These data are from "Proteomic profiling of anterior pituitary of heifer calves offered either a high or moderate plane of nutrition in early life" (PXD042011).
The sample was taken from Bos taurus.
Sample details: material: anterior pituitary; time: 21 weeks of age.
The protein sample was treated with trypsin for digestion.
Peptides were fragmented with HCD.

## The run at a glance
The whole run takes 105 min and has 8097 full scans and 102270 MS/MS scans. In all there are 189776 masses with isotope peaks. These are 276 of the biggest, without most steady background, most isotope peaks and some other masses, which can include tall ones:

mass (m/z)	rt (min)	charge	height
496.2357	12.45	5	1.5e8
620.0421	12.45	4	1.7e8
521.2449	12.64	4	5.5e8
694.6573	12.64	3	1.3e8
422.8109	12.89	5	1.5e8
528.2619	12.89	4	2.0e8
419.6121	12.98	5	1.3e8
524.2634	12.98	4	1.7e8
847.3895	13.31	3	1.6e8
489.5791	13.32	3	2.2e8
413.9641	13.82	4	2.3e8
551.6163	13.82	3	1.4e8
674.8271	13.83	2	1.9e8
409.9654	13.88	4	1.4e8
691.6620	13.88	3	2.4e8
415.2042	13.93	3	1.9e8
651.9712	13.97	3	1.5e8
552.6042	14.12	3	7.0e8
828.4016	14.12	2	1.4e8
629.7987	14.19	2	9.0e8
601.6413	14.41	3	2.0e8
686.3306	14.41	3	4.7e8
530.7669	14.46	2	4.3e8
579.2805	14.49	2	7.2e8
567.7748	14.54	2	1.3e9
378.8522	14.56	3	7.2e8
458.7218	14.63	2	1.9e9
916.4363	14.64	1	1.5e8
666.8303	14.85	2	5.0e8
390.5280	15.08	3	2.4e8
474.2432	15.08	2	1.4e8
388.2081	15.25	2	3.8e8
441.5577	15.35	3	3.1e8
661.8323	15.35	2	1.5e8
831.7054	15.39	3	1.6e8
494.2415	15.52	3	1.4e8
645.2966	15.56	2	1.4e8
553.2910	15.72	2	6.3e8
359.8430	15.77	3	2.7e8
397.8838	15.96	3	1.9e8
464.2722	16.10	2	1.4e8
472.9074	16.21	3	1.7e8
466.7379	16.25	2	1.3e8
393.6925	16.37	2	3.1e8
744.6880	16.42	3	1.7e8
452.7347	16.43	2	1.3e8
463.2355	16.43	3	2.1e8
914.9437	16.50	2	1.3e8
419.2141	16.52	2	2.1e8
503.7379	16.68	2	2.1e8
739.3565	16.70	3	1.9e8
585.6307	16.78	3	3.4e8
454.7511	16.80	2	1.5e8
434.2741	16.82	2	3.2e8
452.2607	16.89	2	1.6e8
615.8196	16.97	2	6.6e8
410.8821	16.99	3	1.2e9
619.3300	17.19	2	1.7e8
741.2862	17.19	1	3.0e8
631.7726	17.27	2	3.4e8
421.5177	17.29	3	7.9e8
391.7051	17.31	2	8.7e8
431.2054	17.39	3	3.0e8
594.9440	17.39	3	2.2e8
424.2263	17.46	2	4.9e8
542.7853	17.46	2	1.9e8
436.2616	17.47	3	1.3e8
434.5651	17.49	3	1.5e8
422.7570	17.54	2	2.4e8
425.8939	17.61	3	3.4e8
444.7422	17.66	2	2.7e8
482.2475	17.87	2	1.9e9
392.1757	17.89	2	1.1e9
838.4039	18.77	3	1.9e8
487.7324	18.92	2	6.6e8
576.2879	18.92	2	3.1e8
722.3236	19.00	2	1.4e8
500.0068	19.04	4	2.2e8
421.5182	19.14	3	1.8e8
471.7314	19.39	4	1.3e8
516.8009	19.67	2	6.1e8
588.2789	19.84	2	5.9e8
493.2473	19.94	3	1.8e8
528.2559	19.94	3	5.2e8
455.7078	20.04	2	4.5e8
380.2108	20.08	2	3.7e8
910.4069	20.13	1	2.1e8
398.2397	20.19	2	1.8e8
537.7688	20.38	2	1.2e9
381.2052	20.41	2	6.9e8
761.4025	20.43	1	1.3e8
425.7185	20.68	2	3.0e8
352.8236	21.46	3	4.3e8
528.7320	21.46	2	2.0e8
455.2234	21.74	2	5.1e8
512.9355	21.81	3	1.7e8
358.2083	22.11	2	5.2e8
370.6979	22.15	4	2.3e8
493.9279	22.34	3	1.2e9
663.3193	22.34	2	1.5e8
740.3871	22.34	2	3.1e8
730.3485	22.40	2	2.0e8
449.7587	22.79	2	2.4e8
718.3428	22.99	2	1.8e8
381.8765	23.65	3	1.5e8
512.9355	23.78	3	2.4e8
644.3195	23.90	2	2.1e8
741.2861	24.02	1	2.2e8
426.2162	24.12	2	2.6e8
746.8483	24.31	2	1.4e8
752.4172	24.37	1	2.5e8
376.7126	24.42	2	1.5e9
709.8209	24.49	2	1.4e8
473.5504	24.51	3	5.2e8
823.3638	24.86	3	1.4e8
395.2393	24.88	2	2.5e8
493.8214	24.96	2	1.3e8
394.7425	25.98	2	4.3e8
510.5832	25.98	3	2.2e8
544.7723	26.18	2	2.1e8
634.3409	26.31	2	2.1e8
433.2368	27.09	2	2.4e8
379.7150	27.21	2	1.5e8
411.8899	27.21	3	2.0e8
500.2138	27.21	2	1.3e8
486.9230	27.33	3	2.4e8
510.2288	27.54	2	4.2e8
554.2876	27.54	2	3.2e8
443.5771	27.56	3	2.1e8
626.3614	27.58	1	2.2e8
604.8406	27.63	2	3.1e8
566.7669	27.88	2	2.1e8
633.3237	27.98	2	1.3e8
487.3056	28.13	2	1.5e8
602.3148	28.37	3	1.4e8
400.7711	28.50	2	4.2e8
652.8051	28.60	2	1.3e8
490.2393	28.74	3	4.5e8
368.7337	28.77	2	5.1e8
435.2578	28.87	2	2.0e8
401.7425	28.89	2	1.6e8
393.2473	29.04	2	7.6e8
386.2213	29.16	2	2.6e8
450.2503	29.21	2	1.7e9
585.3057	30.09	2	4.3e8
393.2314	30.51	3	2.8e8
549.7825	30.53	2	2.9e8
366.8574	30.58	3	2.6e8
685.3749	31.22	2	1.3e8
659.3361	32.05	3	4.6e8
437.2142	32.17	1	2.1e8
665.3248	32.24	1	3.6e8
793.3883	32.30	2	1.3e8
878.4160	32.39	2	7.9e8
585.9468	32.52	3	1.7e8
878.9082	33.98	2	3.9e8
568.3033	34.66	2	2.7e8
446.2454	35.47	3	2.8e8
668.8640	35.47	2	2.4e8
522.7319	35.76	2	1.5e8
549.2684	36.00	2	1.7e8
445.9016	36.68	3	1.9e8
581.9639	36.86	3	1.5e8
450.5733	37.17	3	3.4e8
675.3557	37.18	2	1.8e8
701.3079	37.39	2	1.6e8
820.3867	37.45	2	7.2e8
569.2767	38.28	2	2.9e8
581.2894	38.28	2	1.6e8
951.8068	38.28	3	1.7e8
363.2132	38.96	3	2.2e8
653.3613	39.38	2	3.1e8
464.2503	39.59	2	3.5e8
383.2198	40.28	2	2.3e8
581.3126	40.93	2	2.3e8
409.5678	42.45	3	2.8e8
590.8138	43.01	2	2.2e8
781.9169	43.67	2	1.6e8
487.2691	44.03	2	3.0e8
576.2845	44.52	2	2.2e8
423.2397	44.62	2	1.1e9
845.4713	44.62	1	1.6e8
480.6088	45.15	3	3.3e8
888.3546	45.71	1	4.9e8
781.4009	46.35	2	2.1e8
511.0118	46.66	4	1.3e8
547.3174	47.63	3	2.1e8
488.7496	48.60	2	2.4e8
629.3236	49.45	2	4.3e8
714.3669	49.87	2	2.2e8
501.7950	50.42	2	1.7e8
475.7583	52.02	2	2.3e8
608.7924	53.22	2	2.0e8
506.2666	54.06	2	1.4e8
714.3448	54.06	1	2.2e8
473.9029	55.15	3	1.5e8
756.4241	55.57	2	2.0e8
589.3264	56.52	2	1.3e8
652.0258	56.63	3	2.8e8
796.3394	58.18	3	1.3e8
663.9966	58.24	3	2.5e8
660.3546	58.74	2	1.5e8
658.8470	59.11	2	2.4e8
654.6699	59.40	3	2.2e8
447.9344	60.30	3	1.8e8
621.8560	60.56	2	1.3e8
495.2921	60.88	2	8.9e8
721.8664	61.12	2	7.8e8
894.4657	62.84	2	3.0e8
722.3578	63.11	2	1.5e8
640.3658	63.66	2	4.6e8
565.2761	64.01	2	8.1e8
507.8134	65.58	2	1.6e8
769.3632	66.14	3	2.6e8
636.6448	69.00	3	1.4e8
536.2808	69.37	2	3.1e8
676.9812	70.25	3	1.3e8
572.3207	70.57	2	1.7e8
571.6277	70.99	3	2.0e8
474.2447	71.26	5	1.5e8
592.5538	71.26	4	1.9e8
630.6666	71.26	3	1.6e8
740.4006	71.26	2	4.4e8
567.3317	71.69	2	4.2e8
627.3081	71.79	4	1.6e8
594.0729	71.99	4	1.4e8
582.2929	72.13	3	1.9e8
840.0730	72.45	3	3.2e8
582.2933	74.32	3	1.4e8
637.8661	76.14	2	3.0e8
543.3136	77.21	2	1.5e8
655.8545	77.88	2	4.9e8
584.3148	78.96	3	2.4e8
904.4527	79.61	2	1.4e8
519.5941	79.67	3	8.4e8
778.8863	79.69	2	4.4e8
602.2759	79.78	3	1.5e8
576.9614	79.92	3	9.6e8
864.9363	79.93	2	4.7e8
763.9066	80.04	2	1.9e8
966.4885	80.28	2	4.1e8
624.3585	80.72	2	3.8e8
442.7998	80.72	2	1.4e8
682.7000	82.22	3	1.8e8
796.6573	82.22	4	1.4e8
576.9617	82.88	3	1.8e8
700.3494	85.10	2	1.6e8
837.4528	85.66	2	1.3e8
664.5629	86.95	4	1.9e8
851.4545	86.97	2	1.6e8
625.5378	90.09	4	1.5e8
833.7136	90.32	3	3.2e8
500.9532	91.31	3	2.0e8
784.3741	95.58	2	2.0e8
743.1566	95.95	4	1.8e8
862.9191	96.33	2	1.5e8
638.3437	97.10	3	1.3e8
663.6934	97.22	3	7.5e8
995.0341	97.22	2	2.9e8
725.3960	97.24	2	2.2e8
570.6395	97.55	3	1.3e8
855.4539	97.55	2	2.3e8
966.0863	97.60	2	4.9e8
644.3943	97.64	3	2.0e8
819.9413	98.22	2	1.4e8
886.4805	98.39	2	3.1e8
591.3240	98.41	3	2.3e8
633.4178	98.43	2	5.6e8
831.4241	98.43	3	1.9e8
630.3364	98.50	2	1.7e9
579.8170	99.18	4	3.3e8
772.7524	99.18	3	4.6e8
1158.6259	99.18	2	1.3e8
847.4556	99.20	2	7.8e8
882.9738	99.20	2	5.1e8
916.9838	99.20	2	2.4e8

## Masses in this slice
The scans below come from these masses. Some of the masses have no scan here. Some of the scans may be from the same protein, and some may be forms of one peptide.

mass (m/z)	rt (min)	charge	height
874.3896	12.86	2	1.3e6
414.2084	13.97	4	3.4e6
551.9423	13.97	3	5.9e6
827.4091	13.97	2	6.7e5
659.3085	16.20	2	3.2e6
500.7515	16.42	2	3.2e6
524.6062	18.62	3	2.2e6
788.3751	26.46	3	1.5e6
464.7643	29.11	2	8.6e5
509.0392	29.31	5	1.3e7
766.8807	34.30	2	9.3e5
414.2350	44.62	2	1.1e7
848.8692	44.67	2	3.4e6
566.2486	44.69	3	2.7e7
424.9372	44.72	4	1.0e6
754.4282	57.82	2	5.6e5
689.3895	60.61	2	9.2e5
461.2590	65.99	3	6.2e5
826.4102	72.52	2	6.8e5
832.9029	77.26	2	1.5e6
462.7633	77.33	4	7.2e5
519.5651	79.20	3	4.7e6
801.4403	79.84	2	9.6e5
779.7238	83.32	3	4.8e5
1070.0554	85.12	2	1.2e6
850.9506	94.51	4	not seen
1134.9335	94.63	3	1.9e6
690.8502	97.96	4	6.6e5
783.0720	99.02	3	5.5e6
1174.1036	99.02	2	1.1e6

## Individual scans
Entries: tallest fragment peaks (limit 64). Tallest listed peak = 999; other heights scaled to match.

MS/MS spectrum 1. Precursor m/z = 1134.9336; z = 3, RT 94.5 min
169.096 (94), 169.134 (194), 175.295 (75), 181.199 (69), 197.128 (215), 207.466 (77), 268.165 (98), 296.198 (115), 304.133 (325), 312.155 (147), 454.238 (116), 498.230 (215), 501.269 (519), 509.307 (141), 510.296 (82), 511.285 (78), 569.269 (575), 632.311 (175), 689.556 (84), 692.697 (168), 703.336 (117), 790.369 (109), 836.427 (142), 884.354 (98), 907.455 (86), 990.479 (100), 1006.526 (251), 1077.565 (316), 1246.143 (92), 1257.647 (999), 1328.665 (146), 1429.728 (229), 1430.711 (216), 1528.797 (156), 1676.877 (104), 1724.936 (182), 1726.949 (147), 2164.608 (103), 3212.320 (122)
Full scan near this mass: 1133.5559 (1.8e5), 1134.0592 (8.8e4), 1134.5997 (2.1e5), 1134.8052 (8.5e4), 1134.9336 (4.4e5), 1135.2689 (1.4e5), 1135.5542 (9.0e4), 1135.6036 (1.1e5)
Peptide call: DPVWAPAVAVAPTSVQSPVVTAPVATVSAMPQEK selected as M+2 (prob. 99%)
Annotated peaks: AP internal (169.096) | PV-CO internal (169.134) | PV internal (197.128) | PAV internal (268.165) | b3 (312.155) | b4 (498.230) | y4 (501.269) | PAVAVA internal (509.307) | b5 (569.269) | y5 (632.311) | y6 (703.336) | y7 (790.369) | b8 (836.427) | b9 (907.455) | y9 (990.479) | b10 (1006.526) | b11 (1077.565) | y12 (1257.647) | y13 (1328.665) | y14 (1429.728) | y15 (1528.797) | b17 (1676.877) | y17 (1724.936)

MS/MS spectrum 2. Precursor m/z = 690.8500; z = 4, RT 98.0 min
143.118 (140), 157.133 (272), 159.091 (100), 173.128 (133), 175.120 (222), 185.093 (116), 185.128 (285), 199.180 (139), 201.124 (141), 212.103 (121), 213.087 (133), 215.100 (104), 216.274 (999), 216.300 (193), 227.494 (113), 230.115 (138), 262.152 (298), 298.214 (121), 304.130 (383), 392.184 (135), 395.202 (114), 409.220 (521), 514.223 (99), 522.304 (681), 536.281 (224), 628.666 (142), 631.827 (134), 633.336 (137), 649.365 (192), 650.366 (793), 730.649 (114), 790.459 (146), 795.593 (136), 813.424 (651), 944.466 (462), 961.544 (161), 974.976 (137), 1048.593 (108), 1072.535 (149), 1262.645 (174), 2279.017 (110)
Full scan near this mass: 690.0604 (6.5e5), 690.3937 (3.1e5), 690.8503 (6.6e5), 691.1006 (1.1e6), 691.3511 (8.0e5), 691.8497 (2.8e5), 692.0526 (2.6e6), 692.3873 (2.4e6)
Peptide call: GLDHLLDENRVPDLTQMYQLFSR (prob. 99%)
Annotated peaks: a2 (143.118) | y1 (175.120) | PD-CO internal (185.093) | b4 2+ (212.103) | PD internal (213.087) | TQ internal (230.115) | y2 (262.152) | y3 (409.220) | y4 (522.304) | b5 (536.281) | b11 2+ (631.827) | y5-NH3 (633.336) | b6 (649.365) | y5 (650.366) | y6 (813.424) | y7 (944.466) | y8 (1072.535) | b11 (1262.645)

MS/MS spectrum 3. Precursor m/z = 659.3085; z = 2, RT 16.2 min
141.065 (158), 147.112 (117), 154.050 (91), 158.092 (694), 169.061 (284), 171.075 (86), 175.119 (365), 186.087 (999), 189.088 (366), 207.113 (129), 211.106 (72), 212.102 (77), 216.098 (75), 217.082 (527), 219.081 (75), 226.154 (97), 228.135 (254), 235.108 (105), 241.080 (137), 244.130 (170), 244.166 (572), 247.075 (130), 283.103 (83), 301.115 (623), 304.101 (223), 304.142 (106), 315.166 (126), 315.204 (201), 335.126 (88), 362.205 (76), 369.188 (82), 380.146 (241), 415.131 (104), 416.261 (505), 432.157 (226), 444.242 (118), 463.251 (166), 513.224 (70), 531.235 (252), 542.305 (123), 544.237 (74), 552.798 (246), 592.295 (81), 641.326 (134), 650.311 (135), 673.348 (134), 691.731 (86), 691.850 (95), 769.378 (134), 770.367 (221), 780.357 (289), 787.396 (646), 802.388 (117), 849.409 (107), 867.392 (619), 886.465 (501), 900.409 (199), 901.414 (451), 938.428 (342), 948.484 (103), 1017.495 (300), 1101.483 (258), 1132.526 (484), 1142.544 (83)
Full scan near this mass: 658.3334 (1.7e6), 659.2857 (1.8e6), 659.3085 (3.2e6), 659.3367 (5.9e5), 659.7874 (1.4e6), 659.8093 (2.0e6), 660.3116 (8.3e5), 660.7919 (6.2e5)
Peptide call: NADMVQSQEAPK (prob. 99%)
Annotated peaks: y1 (147.112) | a2 (158.092) | b2-NH3 (169.061) | b2 (186.087) | QS internal (216.098) | DM-CO internal (219.081) | y2-H2O (226.154) | VQ internal (228.135) | y2 (244.166) | DM internal (247.075) | b3-H2O (283.103) | b3 (301.115) | VQS internal (315.166) | y3 (315.204) | b4-NH3 (415.131) | b4 (432.157) | y4 (444.242) | y6-H2O (641.326) | prec-H2O 2+ (650.311) | y7-H2O (769.378) | y7-NH3 (770.367) | y7 (787.396) | y8 (886.465) | y9 (1017.495) | y10 (1132.526)
Probably co-isolated: SEYASGMETGGTK (2+), giving b2 (217.082) | y4 (362.205) | b3 (380.146) | y5 (463.251) | y6 (592.295) | y8 (780.357) | y9 (867.392) | y10 (938.428) | y11 (1101.483)

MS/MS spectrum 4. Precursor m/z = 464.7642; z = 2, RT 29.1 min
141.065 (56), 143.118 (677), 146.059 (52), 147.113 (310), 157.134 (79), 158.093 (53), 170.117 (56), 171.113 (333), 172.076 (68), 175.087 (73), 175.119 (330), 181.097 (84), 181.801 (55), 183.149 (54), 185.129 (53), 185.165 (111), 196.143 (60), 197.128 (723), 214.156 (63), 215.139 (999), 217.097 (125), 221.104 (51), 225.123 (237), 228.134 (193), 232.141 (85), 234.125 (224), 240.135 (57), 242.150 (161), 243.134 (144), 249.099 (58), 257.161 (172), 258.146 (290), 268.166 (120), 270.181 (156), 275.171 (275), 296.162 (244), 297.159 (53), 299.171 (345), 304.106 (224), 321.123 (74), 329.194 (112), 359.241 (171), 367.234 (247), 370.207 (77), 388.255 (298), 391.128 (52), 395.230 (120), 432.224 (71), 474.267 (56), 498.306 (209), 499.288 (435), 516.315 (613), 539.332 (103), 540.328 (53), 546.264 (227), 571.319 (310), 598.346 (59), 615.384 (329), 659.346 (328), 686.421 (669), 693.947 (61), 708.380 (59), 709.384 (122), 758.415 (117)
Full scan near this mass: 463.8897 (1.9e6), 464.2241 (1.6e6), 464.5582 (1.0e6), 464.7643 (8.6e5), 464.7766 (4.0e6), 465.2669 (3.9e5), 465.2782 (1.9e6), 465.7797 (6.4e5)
Peptide call: GLVLNAEGR (prob. 99%)
Annotated peaks: a2 (143.118) | y1-NH3 (158.093) | b2 (171.113) | y1 (175.119) | y2 (232.141) | b3 (270.181) | y4 (432.224) | y5 (546.264) | y6 (659.346) | y7 (758.415)

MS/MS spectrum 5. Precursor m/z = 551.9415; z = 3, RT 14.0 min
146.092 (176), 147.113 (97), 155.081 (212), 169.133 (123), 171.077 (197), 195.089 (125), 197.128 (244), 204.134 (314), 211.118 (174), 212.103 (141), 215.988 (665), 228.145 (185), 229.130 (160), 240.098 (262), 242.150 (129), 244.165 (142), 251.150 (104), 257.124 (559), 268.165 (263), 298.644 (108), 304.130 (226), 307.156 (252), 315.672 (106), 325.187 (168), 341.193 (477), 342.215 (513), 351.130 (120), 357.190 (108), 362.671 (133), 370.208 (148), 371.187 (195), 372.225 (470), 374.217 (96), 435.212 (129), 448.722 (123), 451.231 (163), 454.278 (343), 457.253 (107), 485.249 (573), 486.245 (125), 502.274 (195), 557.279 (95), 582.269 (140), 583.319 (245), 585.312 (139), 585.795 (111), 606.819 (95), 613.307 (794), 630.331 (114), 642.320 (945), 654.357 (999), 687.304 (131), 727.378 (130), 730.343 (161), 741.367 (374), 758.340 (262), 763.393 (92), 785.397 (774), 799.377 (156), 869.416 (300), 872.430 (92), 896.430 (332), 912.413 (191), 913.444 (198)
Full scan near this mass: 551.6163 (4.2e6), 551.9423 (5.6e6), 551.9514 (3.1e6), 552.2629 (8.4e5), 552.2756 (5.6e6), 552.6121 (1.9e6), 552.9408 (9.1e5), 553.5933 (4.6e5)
Peptide call: AREQQQQMAELHGK (prob. 99%)
Annotated peaks: y1 (147.113) | HG internal (195.089) | y2 (204.134) | b2-NH3 (211.118) | b2 (228.145) | QQ-CO internal (229.130) | LH internal (251.150) | QQ internal (257.124) | b5-NH3 2+ (298.644) | b5 2+ (307.156) | y3 (341.193) | b3 (357.190) | b6-NH3 2+ (362.671) | b6 2+ (371.187) | b7 2+ (435.212) | y8-NH3 2+ (448.722) | AELH internal (451.231) | y4 (454.278) | a4 (457.253) | b4 (485.249) | y5 (583.319) | a5 (585.312) | b5 (613.307) | y6 (654.357) | b6 (741.367) | y7 (785.397) | b7 (869.416) | y8-NH3 (896.430)

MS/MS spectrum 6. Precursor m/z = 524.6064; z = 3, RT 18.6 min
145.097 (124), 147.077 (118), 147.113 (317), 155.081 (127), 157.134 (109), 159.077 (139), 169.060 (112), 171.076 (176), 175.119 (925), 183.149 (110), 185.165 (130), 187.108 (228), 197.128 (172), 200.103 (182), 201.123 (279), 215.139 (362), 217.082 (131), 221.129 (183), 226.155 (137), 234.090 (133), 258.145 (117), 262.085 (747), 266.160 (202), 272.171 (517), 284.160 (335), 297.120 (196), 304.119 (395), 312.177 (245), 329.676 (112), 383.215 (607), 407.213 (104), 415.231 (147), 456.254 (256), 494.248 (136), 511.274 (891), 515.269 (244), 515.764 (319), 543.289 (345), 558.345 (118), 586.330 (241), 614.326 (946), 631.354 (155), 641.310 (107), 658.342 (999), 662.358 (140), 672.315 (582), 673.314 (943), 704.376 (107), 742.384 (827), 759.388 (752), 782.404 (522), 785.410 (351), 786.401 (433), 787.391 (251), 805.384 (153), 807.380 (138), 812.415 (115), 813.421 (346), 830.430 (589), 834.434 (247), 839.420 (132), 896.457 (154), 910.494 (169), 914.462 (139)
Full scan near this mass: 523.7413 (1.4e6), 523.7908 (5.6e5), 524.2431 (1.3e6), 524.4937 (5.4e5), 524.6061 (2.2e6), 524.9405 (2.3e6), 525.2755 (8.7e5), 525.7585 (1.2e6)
Peptide call: GRLESAQATFQAHR (prob. 99%)
Annotated peaks: SA internal (159.077) | y1 (175.119) | AQ internal (200.103) | ES internal (217.082) | y2 (312.177) | y5 2+ (329.676) | y3 (383.215) | b8 2+ (407.213) | b4 (456.254) | y4-NH3 (494.248) | y4 (511.274) | y9 2+ (515.269) | b5 (543.289) | a6 (586.330) | b6 (614.326) | y5-NH3 (641.310) | y5 (658.342) | b7 (742.384) | y6 (759.388) | prec 2+ (786.401) | y7-H2O (812.415) | b8 (813.421) | y7 (830.430) | b9-H2O (896.457) | b9 (914.462)

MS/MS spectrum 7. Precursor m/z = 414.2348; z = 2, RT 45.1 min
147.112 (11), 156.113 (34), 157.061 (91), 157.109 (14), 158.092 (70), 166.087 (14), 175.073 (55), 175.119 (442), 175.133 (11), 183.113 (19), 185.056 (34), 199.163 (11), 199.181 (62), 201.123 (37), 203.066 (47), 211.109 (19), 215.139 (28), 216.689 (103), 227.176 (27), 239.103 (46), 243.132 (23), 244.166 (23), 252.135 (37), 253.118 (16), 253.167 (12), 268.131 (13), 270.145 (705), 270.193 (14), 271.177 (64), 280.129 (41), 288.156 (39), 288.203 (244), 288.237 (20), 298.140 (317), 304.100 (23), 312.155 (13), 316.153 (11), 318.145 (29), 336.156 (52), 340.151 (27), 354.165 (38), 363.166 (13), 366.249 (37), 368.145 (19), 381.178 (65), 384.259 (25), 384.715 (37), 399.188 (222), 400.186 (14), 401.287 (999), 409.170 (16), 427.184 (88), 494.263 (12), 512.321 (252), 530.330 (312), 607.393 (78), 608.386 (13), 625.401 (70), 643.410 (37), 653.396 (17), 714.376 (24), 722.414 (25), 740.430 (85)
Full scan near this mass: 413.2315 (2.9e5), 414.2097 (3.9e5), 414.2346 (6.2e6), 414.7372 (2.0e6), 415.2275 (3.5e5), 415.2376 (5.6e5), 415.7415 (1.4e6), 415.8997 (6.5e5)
Peptide call: [-17.0265]-QISDLIR (prob. 20%); or [-17.0265]-QLSDLLR (prob. 20%); or something unlisted (prob. 60%)
The I/L forms fit the peaks equally well.
Annotated peaks (best match): y1-H2O (157.109) | y1-NH3 (158.092) | y1 (175.119) | y2-H2O (270.193) | y2-NH3 (271.177) | y2 (288.203) | ISD-H2O internal (298.140) | b3 (312.155) | ISD internal (316.153) | y3-NH3 (384.259) | a4 (399.188) | y3 (401.287) | b4-H2O (409.170) | b4 (427.184)

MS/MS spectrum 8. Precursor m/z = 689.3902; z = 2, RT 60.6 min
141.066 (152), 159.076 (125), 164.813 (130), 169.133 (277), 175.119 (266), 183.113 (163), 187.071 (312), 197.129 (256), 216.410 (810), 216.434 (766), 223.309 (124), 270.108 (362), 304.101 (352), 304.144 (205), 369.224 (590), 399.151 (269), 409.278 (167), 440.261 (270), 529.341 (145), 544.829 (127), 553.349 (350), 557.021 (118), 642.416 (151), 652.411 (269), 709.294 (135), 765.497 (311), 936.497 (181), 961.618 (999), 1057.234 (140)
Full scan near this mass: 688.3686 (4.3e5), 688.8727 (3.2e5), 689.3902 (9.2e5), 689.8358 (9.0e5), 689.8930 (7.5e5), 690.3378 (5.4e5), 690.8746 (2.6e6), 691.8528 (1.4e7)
Peptide call: GETEPVIVLAPPR (prob. 99%)
Annotated peaks: a2 (159.076) | PV-CO internal (169.133) | y1 (175.119) | b2 (187.071) | PV internal (197.129) | b3-H2O (270.108) | y3 (369.224) | b4-H2O (399.151) | PVIV internal (409.278) | y4 (440.261) | y5 (553.349) | y6 (652.411) | y7 (765.497) | y9 (961.618)

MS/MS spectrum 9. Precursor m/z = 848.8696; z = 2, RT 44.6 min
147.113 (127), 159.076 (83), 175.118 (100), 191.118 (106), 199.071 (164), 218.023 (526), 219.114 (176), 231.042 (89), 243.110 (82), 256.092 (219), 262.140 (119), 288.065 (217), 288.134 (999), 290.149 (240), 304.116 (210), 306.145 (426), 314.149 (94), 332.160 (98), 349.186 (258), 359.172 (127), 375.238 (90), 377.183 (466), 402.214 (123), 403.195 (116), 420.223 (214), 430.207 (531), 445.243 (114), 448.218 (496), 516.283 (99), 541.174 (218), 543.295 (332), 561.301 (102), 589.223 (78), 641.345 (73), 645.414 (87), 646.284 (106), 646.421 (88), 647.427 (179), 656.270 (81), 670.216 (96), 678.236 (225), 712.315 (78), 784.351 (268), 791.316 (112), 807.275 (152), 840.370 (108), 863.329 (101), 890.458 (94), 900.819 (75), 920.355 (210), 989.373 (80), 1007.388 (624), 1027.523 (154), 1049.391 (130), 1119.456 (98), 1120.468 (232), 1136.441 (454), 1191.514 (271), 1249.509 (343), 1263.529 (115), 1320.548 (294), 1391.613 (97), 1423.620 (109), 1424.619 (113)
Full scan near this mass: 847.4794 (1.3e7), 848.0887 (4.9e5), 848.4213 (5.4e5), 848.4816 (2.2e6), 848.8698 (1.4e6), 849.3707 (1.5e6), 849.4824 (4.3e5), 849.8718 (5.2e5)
Peptide call: GTFAALSELHC[+305.0682]DK (prob. 90%)
Annotated peaks: y1 (147.113) | b2 (159.076) | FA-CO internal (191.118) | FA internal (219.114) | y2 (262.140) | b3-H2O (288.134) | FAA internal (290.149) | b3 (306.145) | a4 (349.186) | b4-H2O (359.172) | b4 (377.183) | a5 (420.223) | b5-H2O (430.207) | b5 (448.218) | b6-H2O (543.295) | b6 (561.301) | y3 (670.216) | y4 (807.275) | prec-NH3 2+ (840.370) | b9 (890.458) | y5 (920.355) | b10 (1027.523) | y6 (1049.391) | y7 (1136.441) | y8 (1249.509) | y9 (1320.548) | y10 (1391.613)

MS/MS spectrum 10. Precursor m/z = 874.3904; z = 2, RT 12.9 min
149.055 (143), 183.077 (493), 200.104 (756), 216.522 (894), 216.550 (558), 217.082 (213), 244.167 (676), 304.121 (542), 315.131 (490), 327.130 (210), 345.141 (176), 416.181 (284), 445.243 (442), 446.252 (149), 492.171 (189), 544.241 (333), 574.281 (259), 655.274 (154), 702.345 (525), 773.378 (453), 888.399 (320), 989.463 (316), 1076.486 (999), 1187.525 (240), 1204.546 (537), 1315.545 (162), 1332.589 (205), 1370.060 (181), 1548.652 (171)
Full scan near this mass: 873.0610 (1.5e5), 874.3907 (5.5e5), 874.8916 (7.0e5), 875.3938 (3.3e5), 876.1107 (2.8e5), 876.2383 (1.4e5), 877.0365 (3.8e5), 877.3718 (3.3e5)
Peptide call: AQDTQQSTDAGAEGGSPK (prob. 99%)
Annotated peaks: b2-NH3 (183.077) | b2 (200.104) | DT internal (217.082) | y2 (244.167) | b3 (315.131) | QDT-H2O internal (327.130) | QDT internal (345.141) | b4 (416.181) | y5 (445.243) | b5 (544.241) | y6 (574.281) | b6-NH3 (655.274) | y8 (702.345) | y9 (773.378) | y10 (888.399) | y11 (989.463) | y12 (1076.486) | y13-NH3 (1187.525) | y13 (1204.546) | y14 (1332.589) | y16 (1548.652)

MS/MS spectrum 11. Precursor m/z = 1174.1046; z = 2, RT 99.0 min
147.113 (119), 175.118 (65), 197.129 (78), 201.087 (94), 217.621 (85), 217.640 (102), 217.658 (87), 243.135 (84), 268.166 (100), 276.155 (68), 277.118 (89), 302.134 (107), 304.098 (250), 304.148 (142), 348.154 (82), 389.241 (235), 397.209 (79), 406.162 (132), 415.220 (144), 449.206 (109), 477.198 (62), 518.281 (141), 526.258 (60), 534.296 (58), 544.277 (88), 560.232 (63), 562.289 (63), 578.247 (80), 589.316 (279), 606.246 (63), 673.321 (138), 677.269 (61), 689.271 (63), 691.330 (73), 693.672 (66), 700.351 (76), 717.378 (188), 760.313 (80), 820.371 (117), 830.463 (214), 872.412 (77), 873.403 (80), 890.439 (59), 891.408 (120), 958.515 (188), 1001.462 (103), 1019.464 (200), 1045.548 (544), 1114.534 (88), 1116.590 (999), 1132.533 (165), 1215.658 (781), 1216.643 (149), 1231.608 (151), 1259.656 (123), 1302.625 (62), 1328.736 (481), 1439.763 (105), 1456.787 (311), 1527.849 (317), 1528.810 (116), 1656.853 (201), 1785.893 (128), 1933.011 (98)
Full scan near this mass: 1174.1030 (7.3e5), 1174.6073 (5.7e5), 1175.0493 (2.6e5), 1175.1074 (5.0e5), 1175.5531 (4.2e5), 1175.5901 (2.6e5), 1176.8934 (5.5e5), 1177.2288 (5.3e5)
Peptide call: LTAEFEEAQLVASQLQAELEK (prob. 99%)
Annotated peaks: y1 (147.113) | b2-H2O (197.129) | AE internal (201.087) | EL internal (243.135) | b3-H2O (268.166) | y2 (276.155) | EF internal (277.118) | TAE internal (302.134) | AEF internal (348.154) | y3 (389.241) | b4-H2O (397.209) | EFE internal (406.162) | b4 (415.220) | AEFE internal (477.198) | y4 (518.281) | b5-H2O (544.277) | b5 (562.289) | y5 (589.316) | b6-H2O (673.321) | b6 (691.330) | y6-NH3 (700.351) | y6 (717.378) | b7 (820.371) | y7 (830.463) | b8-H2O (873.403) | b8 (891.408) | y8 (958.515) | b9-H2O (1001.462) | b9 (1019.464) | y9 (1045.548) | b10-H2O (1114.534) | y10 (1116.590) | b10 (1132.533) | y11 (1215.658) | b11 (1231.608) | y12 (1328.736) | y13-NH3 (1439.763) | y13 (1456.787) | y14 (1527.849) | y15 (1656.853) | y16 (1785.893) | y17 (1933.011)

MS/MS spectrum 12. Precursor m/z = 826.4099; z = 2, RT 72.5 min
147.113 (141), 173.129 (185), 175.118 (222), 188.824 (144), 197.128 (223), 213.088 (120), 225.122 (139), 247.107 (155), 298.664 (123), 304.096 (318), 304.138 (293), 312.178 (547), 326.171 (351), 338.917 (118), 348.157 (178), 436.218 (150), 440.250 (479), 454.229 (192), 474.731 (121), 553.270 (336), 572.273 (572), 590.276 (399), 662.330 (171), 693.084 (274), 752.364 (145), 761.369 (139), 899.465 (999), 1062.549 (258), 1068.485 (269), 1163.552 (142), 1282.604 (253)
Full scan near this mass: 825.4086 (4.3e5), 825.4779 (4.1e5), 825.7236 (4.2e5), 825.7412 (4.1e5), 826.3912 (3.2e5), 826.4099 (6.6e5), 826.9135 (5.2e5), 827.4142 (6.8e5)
Peptide call: [-17.0265]-QLTYTYPLVYDHR (prob. 99%)
Annotated peaks: y1 (175.118) | a2 (197.128) | b2 (225.122) | y2 (312.178) | b3 (326.171) | b5-H2O (572.273) | b5 (590.276) | y7 (899.465) | b9 (1062.549)

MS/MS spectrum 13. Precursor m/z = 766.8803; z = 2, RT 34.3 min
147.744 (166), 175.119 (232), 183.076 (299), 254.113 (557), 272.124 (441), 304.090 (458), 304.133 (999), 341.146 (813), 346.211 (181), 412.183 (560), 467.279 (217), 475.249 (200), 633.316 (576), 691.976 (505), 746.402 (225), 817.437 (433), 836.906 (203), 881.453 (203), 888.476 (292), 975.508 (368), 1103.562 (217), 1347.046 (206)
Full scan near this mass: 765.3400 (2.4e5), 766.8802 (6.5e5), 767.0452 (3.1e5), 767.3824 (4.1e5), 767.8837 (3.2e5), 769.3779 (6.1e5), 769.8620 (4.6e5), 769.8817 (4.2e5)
Peptide call: [+42.0106]-ASASAQSAALSAEQAK (prob. 99%)
Annotated peaks: b2-H2O (183.076) | b3-H2O (254.113) | b3 (272.124) | b4-H2O (341.146) | y3 (346.211) | b5-H2O (412.183) | y4 (475.249) | y6 (633.316) | y7 (746.402) | y8 (817.437) | y9 (888.476) | y10 (975.508) | y11 (1103.562)

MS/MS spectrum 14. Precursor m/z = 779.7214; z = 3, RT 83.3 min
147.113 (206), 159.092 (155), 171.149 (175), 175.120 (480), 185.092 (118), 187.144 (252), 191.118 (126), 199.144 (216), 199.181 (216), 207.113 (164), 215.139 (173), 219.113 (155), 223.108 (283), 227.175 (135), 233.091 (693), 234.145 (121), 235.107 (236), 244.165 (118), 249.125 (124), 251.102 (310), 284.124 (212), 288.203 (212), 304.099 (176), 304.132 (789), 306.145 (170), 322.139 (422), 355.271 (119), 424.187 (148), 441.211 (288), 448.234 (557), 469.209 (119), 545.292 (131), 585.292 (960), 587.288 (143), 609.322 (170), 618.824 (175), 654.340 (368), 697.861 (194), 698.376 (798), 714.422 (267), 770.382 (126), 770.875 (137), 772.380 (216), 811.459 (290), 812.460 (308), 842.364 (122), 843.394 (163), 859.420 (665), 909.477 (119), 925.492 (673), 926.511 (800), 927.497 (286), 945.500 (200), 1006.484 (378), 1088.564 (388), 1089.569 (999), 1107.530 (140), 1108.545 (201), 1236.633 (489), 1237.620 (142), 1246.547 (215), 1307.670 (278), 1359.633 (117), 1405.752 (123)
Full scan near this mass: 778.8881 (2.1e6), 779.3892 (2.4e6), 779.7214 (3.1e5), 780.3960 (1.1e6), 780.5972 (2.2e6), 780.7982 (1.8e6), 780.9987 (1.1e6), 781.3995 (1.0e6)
Peptide call: KLIMEVSSGPGETFSYSDFLK selected as M+2 (prob. 90%)
Annotated peaks: y1 (147.113) | b3 (355.271) | y5 (609.322) | b6 (714.422) | y6 (772.380) | y7 (859.420) | b9-H2O (927.497) | b9 (945.500) | y8 (1006.484) | y9 (1107.530)

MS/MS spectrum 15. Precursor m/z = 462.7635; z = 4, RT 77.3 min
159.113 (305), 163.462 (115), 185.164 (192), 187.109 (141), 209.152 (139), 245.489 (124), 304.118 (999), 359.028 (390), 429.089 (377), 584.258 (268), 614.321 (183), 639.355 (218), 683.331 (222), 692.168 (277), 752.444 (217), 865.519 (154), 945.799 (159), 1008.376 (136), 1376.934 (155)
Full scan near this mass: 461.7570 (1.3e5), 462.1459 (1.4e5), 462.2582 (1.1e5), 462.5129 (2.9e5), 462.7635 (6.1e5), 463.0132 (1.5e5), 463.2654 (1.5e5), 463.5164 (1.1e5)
Peptide call: GHQGFGVLSVILANHAVK selected as M+1 (prob. 90%)
Annotated peaks: y3 2+ (159.113) | b6 (584.258) | y6 (639.355) | b7 (683.331) | y7 (752.444) | y8 (865.519)

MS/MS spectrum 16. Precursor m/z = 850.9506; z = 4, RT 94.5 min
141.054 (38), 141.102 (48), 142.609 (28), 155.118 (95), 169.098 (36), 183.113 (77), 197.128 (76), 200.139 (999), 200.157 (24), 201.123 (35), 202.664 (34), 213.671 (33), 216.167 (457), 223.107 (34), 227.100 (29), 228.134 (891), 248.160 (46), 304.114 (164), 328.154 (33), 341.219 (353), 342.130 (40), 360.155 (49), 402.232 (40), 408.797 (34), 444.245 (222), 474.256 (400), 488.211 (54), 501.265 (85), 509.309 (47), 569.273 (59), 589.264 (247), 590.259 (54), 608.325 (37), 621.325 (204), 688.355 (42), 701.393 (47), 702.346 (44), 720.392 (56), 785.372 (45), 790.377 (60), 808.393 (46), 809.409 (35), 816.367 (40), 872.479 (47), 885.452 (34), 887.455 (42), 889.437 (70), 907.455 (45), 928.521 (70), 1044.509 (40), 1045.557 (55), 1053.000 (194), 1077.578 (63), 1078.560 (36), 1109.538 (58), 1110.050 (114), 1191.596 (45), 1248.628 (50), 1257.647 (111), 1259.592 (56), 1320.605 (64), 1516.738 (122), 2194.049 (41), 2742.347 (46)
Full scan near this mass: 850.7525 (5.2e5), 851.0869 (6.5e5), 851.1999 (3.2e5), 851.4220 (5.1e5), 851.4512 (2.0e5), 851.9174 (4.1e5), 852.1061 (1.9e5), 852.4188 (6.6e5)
Peptide call: DPVWAPAVAVAPTSVQSPVVTAPVATVSAMPQEK (prob. 60%); or something unlisted (prob. 40%)
Annotated peaks: y4 (501.265) | b5 (569.273) | y7 (790.377) | y8 (889.437) | b9 (907.455) | y10-NH3 (1044.509) | b11 (1077.578) | y12 (1257.647)

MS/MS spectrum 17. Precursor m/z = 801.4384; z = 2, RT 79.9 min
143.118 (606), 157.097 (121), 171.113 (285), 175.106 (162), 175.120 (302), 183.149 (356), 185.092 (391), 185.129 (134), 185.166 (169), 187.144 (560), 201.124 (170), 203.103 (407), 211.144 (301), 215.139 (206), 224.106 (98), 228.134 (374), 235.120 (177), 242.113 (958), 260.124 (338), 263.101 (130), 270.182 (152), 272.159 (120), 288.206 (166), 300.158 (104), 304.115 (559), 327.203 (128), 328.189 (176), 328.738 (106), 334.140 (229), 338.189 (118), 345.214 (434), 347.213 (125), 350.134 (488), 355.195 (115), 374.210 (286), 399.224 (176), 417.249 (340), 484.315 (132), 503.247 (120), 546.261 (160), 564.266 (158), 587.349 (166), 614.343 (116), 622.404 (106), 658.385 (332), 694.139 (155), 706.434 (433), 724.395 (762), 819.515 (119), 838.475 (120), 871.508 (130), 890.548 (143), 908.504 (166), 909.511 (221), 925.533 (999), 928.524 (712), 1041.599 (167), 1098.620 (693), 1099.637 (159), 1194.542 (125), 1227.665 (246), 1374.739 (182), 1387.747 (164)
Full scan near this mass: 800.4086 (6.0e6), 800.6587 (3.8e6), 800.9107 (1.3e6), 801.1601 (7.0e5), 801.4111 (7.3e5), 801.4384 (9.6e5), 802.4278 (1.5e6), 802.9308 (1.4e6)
Peptide call: GAVFEGLGNVAAVELR (prob. 99%)
Annotated peaks: y1 (175.120) | b3 (228.134) | y2 (288.206) | EGL internal (300.158) | FEG internal (334.140) | y3 (417.249) | y5 (587.349) | y12 2+ (614.343) | y6 (658.385) | y8 (871.508) | y9 (928.524) | y10 (1041.599) | y11 (1098.620) | y12 (1227.665) | y13 (1374.739)

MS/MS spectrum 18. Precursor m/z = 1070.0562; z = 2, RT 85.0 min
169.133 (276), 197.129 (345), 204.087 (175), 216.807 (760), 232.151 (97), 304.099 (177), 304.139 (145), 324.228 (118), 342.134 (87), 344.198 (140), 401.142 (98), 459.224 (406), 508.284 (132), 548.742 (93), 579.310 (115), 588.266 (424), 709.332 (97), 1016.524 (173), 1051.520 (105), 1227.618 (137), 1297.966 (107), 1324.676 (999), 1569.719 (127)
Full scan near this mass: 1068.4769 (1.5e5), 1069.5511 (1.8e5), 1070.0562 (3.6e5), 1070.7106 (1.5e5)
Peptide call: none found

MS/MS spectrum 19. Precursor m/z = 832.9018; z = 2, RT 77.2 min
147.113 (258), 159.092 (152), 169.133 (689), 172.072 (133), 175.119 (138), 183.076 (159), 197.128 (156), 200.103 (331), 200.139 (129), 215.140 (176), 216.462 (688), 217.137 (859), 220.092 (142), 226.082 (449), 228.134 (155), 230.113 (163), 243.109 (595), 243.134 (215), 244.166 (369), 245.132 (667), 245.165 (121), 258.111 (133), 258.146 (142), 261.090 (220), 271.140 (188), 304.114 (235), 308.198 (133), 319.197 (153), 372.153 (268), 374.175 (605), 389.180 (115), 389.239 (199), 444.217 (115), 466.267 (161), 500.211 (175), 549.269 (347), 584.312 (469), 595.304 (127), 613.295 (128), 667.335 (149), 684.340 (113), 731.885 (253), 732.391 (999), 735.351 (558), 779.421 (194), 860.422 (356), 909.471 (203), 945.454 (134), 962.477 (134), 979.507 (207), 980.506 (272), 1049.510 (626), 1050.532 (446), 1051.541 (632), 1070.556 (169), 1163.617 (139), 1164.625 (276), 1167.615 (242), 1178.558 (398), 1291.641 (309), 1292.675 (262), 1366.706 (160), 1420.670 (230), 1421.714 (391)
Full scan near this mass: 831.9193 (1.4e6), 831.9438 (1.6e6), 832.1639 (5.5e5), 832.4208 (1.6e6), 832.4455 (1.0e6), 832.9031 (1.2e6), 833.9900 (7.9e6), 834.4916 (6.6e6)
Peptide call: LMELESQVWC[+57.0215]LEK (prob. 99%)
Annotated peaks: y1 (147.113) | immonium W (159.092) | a2 (217.137) | b2 (245.132) | y2-H2O (258.146) | b3 (374.175) | y3 (389.239) | y4 (549.269) | y5 (735.351) | y7-NH3 (945.454) | y7 (962.477) | y8 (1049.510) | y9 (1178.558) | y10 (1291.641) | y11 (1420.670)
Probably co-isolated: NQEQLAAELAEFTAK (2+), giving b2 (243.109) | y3 (319.197) | b3 (372.153) | y4 (466.267) | b4 (500.211) | b5 (613.295) | y9 (979.507)

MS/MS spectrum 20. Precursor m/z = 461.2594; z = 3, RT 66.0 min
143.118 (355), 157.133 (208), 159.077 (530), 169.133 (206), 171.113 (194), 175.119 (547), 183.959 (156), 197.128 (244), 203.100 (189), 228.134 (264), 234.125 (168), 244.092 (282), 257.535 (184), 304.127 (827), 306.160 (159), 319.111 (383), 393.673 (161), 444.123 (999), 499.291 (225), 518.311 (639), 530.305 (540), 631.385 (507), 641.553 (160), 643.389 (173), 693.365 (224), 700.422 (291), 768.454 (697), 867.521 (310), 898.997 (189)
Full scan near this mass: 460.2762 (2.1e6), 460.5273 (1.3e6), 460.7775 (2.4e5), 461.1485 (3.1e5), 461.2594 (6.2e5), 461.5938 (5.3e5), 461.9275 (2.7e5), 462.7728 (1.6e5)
Peptide call: SALNEVHLVLMR (prob. 99%)
Annotated peaks: b2 (159.077) | y1 (175.119) | y2 (306.160) | y4 (518.311) | y6 (768.454) | y7 (867.521)

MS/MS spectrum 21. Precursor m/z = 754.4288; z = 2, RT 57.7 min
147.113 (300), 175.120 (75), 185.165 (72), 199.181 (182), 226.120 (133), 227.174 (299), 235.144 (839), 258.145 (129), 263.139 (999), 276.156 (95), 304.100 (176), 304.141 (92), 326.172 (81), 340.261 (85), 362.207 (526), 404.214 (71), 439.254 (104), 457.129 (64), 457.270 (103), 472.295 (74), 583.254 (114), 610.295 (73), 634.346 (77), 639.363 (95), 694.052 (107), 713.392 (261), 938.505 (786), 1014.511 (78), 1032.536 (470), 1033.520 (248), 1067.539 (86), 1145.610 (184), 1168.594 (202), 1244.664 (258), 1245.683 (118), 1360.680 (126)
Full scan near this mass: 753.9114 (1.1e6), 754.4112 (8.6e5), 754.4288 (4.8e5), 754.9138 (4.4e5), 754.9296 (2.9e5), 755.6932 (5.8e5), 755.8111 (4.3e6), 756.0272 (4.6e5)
Peptide call: LLITEPQPGSPLSR (prob. 99%)
Annotated peaks: y1 (175.120) | a2 (199.181) | b2 (227.174) | b3 (340.261) | y4 (472.295) | y7 (713.392) | y9 (938.505) | y10 (1067.539) | y11 (1168.594)

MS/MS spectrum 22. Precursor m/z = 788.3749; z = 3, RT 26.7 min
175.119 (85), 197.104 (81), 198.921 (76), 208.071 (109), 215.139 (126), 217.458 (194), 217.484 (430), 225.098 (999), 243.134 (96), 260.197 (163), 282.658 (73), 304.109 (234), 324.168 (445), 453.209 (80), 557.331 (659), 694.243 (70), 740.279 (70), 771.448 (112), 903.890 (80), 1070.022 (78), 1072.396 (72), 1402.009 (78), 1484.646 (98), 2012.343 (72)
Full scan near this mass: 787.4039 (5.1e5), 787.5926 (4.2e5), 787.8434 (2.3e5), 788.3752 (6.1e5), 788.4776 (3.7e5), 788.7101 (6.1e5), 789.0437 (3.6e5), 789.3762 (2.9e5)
Peptide call: SHVEDGDVAEAPRAEQDPAELK (prob. 90%)
Annotated peaks: a2 (197.104) | EL-CO internal (215.139) | b2 (225.098) | EL internal (243.134) | y2 (260.197) | b3 (324.168) | b4 (453.209) | y5 (557.331) | b7 (740.279) | b17 2+ (903.890) | y20 2+ (1070.022)

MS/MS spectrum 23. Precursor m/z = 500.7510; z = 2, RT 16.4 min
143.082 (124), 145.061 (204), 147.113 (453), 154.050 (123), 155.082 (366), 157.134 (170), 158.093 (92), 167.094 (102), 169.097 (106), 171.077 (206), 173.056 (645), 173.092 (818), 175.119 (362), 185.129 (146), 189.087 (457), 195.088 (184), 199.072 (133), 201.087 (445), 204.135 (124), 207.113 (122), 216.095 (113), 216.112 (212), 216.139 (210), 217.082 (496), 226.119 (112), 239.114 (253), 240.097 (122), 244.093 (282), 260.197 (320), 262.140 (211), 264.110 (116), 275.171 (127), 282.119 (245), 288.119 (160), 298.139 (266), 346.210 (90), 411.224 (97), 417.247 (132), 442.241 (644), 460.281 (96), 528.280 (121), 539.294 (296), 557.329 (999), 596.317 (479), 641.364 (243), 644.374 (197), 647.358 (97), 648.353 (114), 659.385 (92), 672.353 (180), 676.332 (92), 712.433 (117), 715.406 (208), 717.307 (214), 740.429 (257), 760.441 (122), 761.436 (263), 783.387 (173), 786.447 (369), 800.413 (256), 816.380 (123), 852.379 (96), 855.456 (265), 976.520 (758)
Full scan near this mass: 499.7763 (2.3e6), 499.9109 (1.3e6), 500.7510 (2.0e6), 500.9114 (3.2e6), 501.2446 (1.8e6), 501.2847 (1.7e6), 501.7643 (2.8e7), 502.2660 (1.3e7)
Peptide call: AEQDPAELK (prob. 99%)
Annotated peaks: y1 (147.113) | a2 (173.092) | b2 (201.087) | y2 (260.197) | PAE internal (298.139) | PAEL internal (411.224) | y4 (460.281) | y5 (557.329) | y6 (672.353) | y7-NH3 (783.387) | y7 (800.413)

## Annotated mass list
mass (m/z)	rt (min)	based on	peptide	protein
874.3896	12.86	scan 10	AQDTQQSTDAGAEGGSPK	FNDC1
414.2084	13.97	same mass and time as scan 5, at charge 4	AREQQQQMAELHGK	RRBP1
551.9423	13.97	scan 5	AREQQQQMAELHGK	RRBP1
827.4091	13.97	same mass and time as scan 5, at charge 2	AREQQQQMAELHGK	RRBP1
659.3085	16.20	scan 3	NADMVQSQEAPK	RRBP1
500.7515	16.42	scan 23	AEQDPAELK	RRBP1
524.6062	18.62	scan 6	GRLESAQATFQAHR	ARFIP2
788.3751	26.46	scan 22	SHVEDGDVAEAPRAEQDPAELK	RRBP1
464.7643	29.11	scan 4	GLVLNAEGR	FNDC1
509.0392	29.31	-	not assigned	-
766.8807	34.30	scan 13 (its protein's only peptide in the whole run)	[+42.0106]-ASASAQSAALSAEQAK	Protein C10 (Q32KM2) (rests on one peptide)
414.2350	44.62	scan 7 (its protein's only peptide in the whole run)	[-17.0265]-QISDLIR (only a guess)	BLTP1, if the peptide is right (rests on one peptide)
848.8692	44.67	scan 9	GTFAALSELHC[+305.0682]DK	HBB (or a close relative)
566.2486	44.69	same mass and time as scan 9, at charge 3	GTFAALSELHC[+305.0682]DK	HBB (or a close relative)
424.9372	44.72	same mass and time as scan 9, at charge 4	GTFAALSELHC[+305.0682]DK	HBB (or a close relative)
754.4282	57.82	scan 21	LLITEPQPGSPLSR	FNDC1
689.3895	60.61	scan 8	GETEPVIVLAPPR	FNDC1
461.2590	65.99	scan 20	SALNEVHLVLMR	UBR4
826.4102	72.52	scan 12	[-17.0265]-QLTYTYPLVYDHR	DNASE2
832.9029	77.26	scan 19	LMELESQVWC[+57.0215]LEK	RRBP1
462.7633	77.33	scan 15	GHQGFGVLSVILANHAVK selected as M+1	UBR4
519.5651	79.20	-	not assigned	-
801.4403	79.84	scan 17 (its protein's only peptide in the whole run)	GAVFEGLGNVAAVELR	C19H17orf75 (rests on one peptide)
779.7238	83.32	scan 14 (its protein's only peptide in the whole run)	KLIMEVSSGPGETFSYSDFLK selected as M+2	AIF1 (rests on one peptide)
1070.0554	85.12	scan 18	not assigned	-
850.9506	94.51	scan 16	DPVWAPAVAVAPTSVQSPVVTAPVATVSAMPQEK (uncertain)	RRBP1, if the peptide is right
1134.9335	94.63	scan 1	DPVWAPAVAVAPTSVQSPVVTAPVATVSAMPQEK selected as M+2	RRBP1
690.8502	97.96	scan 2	GLDHLLDENRVPDLTQMYQLFSR	CUL4A
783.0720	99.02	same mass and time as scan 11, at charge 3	LTAEFEEAQLVASQLQAELEK	RRBP1
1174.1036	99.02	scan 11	LTAEFEEAQLVASQLQAELEK	RRBP1

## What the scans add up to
- Scans 1, 3, 5, 11, 19, 22 and 23: 7 peptides of Ribosome binding protein 1 (RRBP1, F1MDC1). These scans cover residues 98-131, 761-772, 1060-1073, 1138-1150, 1412-1433 and 1453-1473 of its 1551 residues. Scan 16 may belong here too.
- Scans 4, 8, 10 and 21: 4 peptides of Fibronectin type III domain-containing protein 1 (FNDC1, E1BI51). These scans cover residues 749-762, 969-986, 1233-1245 and 1381-1389 of its 1909 residues.
- Scans 15 and 20: 2 peptides of Ubiquitin protein ligase E3 component n-recognin 4 (UBR4, A0AAA9TU63). These scans cover residues 532-549 and 3111-3122 of its 5248 residues.